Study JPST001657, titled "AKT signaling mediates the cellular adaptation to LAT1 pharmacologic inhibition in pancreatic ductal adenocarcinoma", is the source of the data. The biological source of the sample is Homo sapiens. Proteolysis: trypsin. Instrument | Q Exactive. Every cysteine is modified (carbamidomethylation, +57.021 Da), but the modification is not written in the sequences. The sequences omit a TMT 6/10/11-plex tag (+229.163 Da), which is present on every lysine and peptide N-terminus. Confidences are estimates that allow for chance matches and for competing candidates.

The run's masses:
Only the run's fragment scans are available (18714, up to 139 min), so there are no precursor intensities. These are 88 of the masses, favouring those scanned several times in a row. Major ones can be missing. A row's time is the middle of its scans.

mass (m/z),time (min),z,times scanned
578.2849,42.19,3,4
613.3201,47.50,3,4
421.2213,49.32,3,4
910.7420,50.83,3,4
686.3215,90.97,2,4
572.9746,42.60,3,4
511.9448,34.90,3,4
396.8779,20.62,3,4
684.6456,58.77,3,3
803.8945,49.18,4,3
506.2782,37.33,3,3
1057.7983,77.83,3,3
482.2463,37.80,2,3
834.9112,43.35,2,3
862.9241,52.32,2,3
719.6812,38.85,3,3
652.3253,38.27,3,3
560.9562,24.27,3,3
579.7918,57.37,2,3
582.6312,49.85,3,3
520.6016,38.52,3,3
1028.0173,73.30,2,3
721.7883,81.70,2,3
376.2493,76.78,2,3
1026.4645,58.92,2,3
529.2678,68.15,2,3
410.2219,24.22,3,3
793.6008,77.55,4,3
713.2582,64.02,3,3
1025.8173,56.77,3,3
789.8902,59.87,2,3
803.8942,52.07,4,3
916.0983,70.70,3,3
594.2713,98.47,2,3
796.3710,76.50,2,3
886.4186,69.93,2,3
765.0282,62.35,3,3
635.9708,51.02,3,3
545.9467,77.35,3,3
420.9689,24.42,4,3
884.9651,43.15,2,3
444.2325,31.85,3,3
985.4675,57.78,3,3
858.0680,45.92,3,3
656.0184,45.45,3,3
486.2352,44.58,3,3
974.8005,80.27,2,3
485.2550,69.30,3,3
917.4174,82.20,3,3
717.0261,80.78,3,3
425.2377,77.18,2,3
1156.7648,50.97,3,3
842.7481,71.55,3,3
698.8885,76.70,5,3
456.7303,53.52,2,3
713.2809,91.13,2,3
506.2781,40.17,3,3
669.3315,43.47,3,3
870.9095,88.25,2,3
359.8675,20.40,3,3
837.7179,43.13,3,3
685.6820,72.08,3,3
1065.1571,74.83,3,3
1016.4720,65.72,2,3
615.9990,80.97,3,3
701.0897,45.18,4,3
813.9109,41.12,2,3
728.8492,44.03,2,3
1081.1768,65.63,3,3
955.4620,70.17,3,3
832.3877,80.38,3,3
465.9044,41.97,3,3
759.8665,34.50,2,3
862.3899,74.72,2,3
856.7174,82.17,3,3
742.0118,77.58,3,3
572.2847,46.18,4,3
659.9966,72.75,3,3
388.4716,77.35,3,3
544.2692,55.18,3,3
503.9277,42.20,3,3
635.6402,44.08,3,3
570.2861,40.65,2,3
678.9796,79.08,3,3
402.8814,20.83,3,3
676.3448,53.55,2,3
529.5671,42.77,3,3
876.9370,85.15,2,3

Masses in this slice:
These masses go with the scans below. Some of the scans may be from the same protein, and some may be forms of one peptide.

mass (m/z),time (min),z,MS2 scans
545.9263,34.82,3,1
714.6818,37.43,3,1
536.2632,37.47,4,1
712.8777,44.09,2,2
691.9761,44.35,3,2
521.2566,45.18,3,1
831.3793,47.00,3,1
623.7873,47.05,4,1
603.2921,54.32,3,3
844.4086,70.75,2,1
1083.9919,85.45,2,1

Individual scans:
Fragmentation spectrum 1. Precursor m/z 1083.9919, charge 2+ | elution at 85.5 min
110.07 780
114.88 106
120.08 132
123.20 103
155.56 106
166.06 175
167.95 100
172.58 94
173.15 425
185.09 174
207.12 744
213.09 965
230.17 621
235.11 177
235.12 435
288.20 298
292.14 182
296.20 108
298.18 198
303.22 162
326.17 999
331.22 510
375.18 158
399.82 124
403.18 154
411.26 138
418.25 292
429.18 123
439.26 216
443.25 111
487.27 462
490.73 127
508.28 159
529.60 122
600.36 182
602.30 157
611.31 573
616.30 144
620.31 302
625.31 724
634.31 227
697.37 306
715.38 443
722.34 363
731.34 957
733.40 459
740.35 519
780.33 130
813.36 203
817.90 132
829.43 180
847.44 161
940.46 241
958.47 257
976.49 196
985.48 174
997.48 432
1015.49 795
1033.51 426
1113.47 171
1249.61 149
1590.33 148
Assignment: TSS[+79.9663]LDNEGPHPDLLSFE (very likely)
Protein: Uncharacterized protein C1orf226 (C1orf226, A1L170)
Ions assigned: 110.07 imm. H, 120.08 imm. F, 230.17 whole tag, 292.14 internal GPH, 303.22 a1, 326.17 internal PDL, 331.22 b1, 418.25 b2, 439.26 internal PDLL, 487.27 b3-H3PO4, 600.36 b4-H3PO4, 625.31 b10-H3PO4++, 715.38 b5-H3PO4, 731.34 b12-H3PO4++, 780.33 b12++, 813.36 b5, 829.43 b6-H3PO4, 958.47 b7-H3PO4, 1015.49 b8-H3PO4, 1113.47 b8, 1249.61 b10-H3PO4

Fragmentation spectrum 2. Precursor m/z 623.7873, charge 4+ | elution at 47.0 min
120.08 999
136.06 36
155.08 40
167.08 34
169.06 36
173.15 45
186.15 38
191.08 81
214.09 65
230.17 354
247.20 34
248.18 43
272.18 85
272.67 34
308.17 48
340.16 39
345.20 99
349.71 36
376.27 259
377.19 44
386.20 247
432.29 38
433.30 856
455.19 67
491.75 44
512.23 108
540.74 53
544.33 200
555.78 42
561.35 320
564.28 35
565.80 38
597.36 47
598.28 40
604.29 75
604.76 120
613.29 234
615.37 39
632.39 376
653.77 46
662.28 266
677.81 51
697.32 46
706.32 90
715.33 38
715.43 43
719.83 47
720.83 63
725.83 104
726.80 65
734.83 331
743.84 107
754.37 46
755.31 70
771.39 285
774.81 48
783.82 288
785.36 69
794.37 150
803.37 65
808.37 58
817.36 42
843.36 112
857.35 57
Assignment: DGGRSS[+79.9663]PGGQDEGGFM[+15.9949]AQGK (likely); or DGGRS[+79.9663]SPGGQDEGGFM[+15.9949]AQGK (long shot)
The doubt is over which residue is modified.
Protein: Paxillin (PXN, P49023)
Ions assigned for the first candidate: 120.08 imm. F, 155.08 internal PG, 230.17 whole tag, 272.67 y3-NH3++, 308.17 b4++, 340.16 internal PGGQ, 345.20 b1, 376.27 y1, 386.20 b6-H3PO4++, 433.30 y2, 455.19 internal PGGQD, 491.75 b9-H3PO4++, 512.23 b8++, 540.74 b9++, 544.33 y3-NH3, 555.78 b10-H3PO4++, 561.35 y3, 604.76 b10++, 613.29 b11-H3PO4++, 632.39 y4, 653.77 b11-NH3++, 662.28 b11++, 677.81 b12-H3PO4++, 706.32 b13-H3PO4++, 715.43 y5-CH4SO, 726.80 b12++, 734.83 b14-H3PO4++, 755.31 b13++, 771.39 b6-H3PO4, 774.81 b14-H2O++, 783.82 b14++, 803.37 y14-H2O++, 808.37 b15-H3PO4++, 857.35 b15++

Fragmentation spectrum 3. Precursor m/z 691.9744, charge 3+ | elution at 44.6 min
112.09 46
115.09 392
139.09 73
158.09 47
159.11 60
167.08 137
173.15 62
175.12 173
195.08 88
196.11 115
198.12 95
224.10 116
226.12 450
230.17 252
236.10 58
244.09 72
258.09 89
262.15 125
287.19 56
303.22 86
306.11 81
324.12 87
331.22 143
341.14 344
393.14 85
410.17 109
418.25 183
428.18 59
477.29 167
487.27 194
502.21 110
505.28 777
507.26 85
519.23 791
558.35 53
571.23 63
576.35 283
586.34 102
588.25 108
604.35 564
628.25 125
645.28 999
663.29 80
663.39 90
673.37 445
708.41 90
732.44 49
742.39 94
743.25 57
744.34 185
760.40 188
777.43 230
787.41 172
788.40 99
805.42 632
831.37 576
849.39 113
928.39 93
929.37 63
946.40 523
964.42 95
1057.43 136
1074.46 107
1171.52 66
Assignment: TSSVSNPQDSVGS[+79.9663]PCSR (near certain)
Protein: Paxillin (PXN, P49023)
Ions assigned: 112.09 imm. R-NH3, 158.09 y1-NH3, 175.12 y1, 198.12 internal PQ-CO, 226.12 internal PQ, 230.17 whole tag, 244.09 internal QD, 258.09 internal PC, 262.15 y2, 303.22 a1, 331.22 b1, 341.14 internal PQD, 418.25 b2, 428.18 internal PQDS, 477.29 a3, 487.27 b3-H2O, 502.21 y4-NH3, 505.28 b3, 519.23 y4, 576.35 a4, 586.34 b4-H2O, 588.25 y5-H3PO4, 604.35 b4, 645.28 y6-H3PO4, 673.37 b5-H2O, 743.25 y6, 744.34 y7-H3PO4, 777.43 a6, 787.41 b6-H2O, 788.40 b6-NH3, 805.42 b6, 831.37 y8-H3PO4, 946.40 y9-H3PO4, 1074.46 y10-H3PO4, 1171.52 y11-H3PO4

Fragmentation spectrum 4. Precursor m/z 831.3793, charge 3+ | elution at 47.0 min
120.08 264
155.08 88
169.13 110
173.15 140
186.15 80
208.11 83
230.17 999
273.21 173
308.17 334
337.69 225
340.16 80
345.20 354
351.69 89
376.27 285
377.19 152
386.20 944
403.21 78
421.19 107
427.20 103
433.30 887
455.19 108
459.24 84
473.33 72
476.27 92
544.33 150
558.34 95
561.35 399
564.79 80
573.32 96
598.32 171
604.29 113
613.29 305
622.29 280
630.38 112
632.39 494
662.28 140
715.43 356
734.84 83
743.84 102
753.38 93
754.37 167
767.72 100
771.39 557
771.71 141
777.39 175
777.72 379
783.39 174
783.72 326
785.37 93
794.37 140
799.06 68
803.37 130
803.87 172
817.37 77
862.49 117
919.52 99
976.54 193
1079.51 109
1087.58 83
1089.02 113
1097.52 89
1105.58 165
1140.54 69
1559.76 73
Assignment: DGGRSS[+79.9663]PGGQDEGGFM[+15.9949]AQGK (very likely)
Protein: Paxillin (PXN, P49023)
Ions assigned: 120.08 imm. F, 155.08 internal PG, 230.17 whole tag, 308.17 b4++, 340.16 internal PGGQ, 345.20 b1, 351.69 b5++, 376.27 y1, 386.20 b6-H3PO4++, 433.30 y2, 455.19 internal PGGQD, 459.24 b3, 544.33 y3-NH3, 561.35 y3, 613.29 b11-H3PO4++, 632.39 y4, 662.28 b11++, 715.43 y5-CH4SO, 734.84 b14-H3PO4++, 771.39 b6-H3PO4, 803.37 y14-H2O++, 803.87 y14-NH3++, 862.49 y6-CH4SO, 919.52 y7-CH4SO, 976.54 y8-CH4SO, 1105.58 y9-CH4SO, 1559.76 y14-CH4SO

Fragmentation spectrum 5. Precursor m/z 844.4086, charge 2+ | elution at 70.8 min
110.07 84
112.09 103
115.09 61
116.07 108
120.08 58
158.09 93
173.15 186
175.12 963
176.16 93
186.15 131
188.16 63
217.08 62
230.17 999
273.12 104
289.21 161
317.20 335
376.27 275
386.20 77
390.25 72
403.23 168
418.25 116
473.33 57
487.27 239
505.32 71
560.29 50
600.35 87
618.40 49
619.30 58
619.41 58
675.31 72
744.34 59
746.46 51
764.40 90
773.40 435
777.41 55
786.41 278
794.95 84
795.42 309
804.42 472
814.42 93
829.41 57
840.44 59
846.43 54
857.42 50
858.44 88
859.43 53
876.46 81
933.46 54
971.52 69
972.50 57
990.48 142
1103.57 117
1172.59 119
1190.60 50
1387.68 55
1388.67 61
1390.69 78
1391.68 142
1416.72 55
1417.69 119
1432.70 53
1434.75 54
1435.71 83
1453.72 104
Assignment: STS[+79.9663]LGSNLSELDR (very likely); or ST[+79.9663]SLGSNLSELDR (long shot)
The doubt is over which residue is modified.
Protein: Paxillin (PXN, P49023)
Ions assigned for the first candidate: 112.09 imm. R-NH3, 158.09 y1-NH3, 175.12 y1, 230.17 whole tag, 273.12 y2-NH3, 289.21 a1, 317.20 b1, 386.20 y3-NH3, 390.25 a2, 403.23 y3, 418.25 b2, 487.27 b3-H3PO4, 600.35 b4-H3PO4, 619.30 y5, 795.42 parent-H3PO4++, 829.41 y7-NH3, 846.43 y7, 858.44 b7-H3PO4, 933.46 y8, 971.52 b8-H3PO4, 990.48 y9, 1103.57 y10, 1172.59 y11-H3PO4

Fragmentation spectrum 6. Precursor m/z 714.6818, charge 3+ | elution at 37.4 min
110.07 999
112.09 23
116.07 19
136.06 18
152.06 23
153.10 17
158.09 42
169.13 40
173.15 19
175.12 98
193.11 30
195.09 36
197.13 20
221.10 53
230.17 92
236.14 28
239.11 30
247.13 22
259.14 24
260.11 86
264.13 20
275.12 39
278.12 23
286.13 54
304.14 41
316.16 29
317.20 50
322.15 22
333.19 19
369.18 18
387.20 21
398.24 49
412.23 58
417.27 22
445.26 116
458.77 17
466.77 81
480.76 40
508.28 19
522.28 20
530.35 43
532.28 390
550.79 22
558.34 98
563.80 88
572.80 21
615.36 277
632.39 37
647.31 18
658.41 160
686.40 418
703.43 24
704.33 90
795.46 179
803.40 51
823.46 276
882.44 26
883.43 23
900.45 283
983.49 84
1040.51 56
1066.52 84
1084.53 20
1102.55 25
Assignment: SQLGAHHTT[+79.9663]PVGDGAAGTR (likely); or SQLGAHHT[+79.9663]TPVGDGAAGTR (long shot)
The doubt is over which residue is modified.
Protein: Transmembrane protein 41B (TMEM41B, Q5BJD5)
Ions assigned for the first candidate: 110.07 imm. H, 112.09 imm. R-NH3, 158.09 y1-NH3, 169.13 internal PV-CO, 175.12 y1, 197.13 internal PV, 221.10 internal HT-H2O, 230.17 whole tag, 239.11 internal HT, 247.13 internal HH-CO, 259.14 y2-NH3, 275.12 internal HH, 316.16 y3-NH3, 317.20 b1, 333.19 y3, 369.18 internal PVGD, 387.20 y4-NH3, 412.23 b6++, 417.27 a2, 445.26 b2, 480.76 b7++, 522.28 b8-H2O++, 530.35 a3, 532.28 y6, 558.34 b3, 572.80 b9-H3PO4++, 615.36 b4, 647.31 y7, 658.41 a5, 686.40 b5, 704.33 y8, 795.46 a6, 803.40 y9, 823.46 b6, 882.44 y10-H2O, 883.43 y10-NH3, 900.45 y10, 983.49 y11-H3PO4, 1084.53 y12-H3PO4

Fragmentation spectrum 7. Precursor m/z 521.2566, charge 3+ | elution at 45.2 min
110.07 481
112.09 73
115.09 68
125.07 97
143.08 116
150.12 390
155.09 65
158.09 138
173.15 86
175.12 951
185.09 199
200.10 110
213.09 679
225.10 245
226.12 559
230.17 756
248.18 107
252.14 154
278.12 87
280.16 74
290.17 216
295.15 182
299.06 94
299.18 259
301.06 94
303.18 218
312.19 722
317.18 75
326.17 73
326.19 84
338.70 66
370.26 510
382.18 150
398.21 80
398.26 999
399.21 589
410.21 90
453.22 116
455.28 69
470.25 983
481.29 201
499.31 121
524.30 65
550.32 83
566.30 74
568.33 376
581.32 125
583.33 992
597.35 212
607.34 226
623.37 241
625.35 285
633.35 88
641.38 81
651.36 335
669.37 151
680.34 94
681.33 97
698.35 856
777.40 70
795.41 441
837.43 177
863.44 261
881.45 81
Assignment: PATST[+79.9663]PDLASHR (toss-up); or PATS[+79.9663]TPDLASHR (toss-up)
The doubt is over which residue is modified.
Protein: Tyrosine-protein phosphatase non-receptor type 14 (PTPN14, Q15678)
Ions assigned for the first candidate: 110.07 imm. H, 112.09 imm. R-NH3, 158.09 y1-NH3, 175.12 y1, 185.09 internal PD-CO, 213.09 internal PD, 225.10 internal SH, 230.17 whole tag, 295.15 y2-NH3, 326.17 internal PDL, 370.26 a2, 382.18 y3-NH3, 398.21 y7++, 398.26 b2, 399.21 y3, 453.22 y4-NH3, 470.25 y4, 481.29 b3-H2O, 499.31 b3, 566.30 y5-NH3, 568.33 b4-H2O, 583.33 y5, 669.37 b5-H3PO4, 680.34 y6-H2O, 681.33 y6-NH3, 698.35 y6, 777.40 y7-H2O, 795.41 y7, 881.45 b7-H3PO4

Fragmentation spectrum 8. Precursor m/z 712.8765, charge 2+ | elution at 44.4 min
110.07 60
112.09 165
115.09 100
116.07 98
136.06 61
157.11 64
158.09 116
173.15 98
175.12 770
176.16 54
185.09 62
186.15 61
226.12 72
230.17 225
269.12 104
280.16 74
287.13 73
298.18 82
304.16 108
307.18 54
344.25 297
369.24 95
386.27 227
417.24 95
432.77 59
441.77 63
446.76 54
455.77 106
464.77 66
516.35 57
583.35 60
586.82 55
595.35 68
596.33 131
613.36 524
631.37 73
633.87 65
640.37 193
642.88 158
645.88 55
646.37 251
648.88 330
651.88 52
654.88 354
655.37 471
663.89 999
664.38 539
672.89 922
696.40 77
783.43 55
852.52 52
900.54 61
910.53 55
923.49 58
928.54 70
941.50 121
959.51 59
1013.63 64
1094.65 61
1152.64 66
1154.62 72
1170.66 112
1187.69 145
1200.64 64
Assignment: RASSPS[+79.9663]LIER (toss-up); or RASS[+79.9663]PSLIER (toss-up)
The doubt is over which residue is modified.
Protein: Uncharacterized protein C1orf226 (C1orf226, A1L170)
Ions assigned for the first candidate: 112.09 imm. R-NH3, 157.11 y1-H2O, 158.09 y1-NH3, 175.12 y1, 230.17 whole tag, 287.13 y2-NH3, 304.16 y2, 386.27 b1, 417.24 y3, 455.77 b7-H3PO4++, 516.35 a3, 613.36 b4-H2O, 631.37 b4, 663.89 parent-H3PO4++, 696.40 y6-H3PO4, 783.43 y7-H3PO4, 910.53 b7-H3PO4, 941.50 y9-H3PO4

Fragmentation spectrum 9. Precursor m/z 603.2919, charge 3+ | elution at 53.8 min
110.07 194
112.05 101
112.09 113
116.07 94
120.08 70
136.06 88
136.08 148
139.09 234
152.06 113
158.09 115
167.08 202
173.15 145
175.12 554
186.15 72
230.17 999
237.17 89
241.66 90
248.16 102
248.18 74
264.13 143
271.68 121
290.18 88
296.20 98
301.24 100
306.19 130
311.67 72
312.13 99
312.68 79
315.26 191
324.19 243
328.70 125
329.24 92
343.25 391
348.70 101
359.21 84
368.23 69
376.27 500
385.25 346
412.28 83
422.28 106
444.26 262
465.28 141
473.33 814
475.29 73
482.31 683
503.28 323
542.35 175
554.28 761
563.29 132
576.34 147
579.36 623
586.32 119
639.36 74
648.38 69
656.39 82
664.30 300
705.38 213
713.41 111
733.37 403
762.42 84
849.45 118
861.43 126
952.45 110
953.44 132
Assignment: ICTEQSNS[+79.9663]PPPIR (near certain)
Protein: Tyrosine-protein phosphatase non-receptor type 14 (PTPN14, Q15678)
Ions assigned: 112.09 imm. R-NH3, 158.09 y1-NH3, 175.12 y1, 230.17 whole tag, 241.66 y4++, 290.18 y5++, 315.26 a1, 343.25 b1, 368.23 y3-NH3, 385.25 y3, 465.28 y4-NH3, 475.29 a2, 482.31 y4, 503.28 b2, 576.34 a3, 579.36 y5, 586.32 b3-H2O, 648.38 y6-H3PO4, 705.38 a4, 733.37 b4, 762.42 y7-H3PO4, 849.45 y8-H3PO4, 861.43 b5

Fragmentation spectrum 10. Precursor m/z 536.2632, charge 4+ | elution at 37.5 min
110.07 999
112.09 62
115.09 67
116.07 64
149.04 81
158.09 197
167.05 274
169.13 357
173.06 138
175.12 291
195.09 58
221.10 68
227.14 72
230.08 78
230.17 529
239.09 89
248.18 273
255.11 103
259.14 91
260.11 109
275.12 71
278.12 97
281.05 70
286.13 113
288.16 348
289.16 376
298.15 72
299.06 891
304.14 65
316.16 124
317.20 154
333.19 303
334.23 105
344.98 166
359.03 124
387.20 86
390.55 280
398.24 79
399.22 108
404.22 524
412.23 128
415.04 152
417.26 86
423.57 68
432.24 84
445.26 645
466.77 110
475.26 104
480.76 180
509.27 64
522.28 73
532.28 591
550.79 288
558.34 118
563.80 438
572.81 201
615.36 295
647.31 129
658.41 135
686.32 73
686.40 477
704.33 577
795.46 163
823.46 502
Assignment: SQLGAHHTT[+79.9663]PVGDGAAGTR (toss-up); or SQLGAHHT[+79.9663]TPVGDGAAGTR (toss-up)
The doubt is over which residue is modified.
Protein: Transmembrane protein 41B (TMEM41B, Q5BJD5)
Ions assigned for the first candidate: 110.07 imm. H, 112.09 imm. R-NH3, 158.09 y1-NH3, 173.06 internal GD, 175.12 y1, 230.08 internal GDG, 230.17 whole tag, 259.14 y2-NH3, 275.12 internal HH, 316.16 y3-NH3, 317.20 b1, 333.19 y3, 387.20 y4-NH3, 404.22 y4, 412.23 b6++, 417.26 a2, 445.26 b2, 475.26 y5, 480.76 b7++, 522.28 b8-H2O++, 532.28 y6, 558.34 b3, 572.81 b9-H3PO4++, 615.36 b4, 647.31 y7, 658.41 a5, 686.32 y8-H2O, 686.40 b5, 704.33 y8, 795.46 a6, 823.46 b6

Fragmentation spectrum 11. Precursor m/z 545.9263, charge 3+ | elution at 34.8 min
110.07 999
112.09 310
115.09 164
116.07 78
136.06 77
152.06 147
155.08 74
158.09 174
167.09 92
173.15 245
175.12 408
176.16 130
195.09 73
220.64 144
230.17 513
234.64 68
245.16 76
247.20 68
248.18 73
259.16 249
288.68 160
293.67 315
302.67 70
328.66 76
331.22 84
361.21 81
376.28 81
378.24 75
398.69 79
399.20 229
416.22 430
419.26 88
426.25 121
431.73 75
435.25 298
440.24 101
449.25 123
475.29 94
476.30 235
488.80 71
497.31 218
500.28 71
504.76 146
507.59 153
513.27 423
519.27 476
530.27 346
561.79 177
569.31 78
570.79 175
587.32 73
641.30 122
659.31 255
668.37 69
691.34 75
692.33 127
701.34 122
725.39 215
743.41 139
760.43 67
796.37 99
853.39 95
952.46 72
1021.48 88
Assignment: MRS[+79.9663]VGHENPGSR (near certain)
Protein: Myeloid leukemia factor 1 (MLF1, P58340)
Ions assigned: 110.07 imm. H, 112.09 imm. R-NH3, 155.08 internal PG, 158.09 y1-NH3, 167.09 internal GH-CO, 175.12 y1, 195.09 internal GH, 230.17 whole tag, 259.16 b2++, 293.67 b3-H3PO4++, 361.21 b1, 398.69 y7++, 399.20 y4-NH3, 416.22 y4, 440.24 b6-H3PO4++, 500.28 b2-NH3, 504.76 b7-H3PO4++, 513.27 parent-H3PO4+++, 530.27 y5, 561.79 b8-H3PO4++, 641.30 y6-H2O, 659.31 y6, 796.37 y7, 853.39 y8, 952.46 y9, 1021.48 y10-H3PO4

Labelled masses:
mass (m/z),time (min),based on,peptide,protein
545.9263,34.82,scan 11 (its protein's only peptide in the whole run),MRS[+79.9663]VGHENPGSR,MLF1 (rests on one peptide)
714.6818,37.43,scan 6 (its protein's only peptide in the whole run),SQLGAHHTT[+79.9663]PVGDGAAGTR (site uncertain),TMEM41B (rests on one peptide)
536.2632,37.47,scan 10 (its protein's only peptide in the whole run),SQLGAHHTT[+79.9663]PVGDGAAGTR (site uncertain),TMEM41B (rests on one peptide)
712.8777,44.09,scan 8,RASSPS[+79.9663]LIER (site uncertain),C1orf226
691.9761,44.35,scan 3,TSSVSNPQDSVGS[+79.9663]PCSR,PXN
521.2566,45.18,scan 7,PATST[+79.9663]PDLASHR (site uncertain),PTPN14
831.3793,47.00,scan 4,DGGRSS[+79.9663]PGGQDEGGFM[+15.9949]AQGK,PXN
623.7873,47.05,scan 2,DGGRSS[+79.9663]PGGQDEGGFM[+15.9949]AQGK (site uncertain),PXN
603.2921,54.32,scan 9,ICTEQSNS[+79.9663]PPPIR,PTPN14
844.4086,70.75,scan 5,STS[+79.9663]LGSNLSELDR (site uncertain),PXN
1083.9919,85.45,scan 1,TSS[+79.9663]LDNEGPHPDLLSFE,C1orf226

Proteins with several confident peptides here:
- Scans 1 and 8: 2 peptides of Uncharacterized protein C1orf226 (C1orf226, A1L170). These scans cover residues 220-229 and 256-272 of its 272 residues.
- Scans 2, 3, 4 and 5: 3 peptides of Paxillin (PXN, P49023). These scans cover residues 94-110, 135-147 and 298-317 of its 591 residues.
- Scans 7 and 9: 2 peptides of Tyrosine-protein phosphatase non-receptor type 14 (PTPN14, Q15678). These scans cover residues 307-319 and 575-586 of its 1187 residues.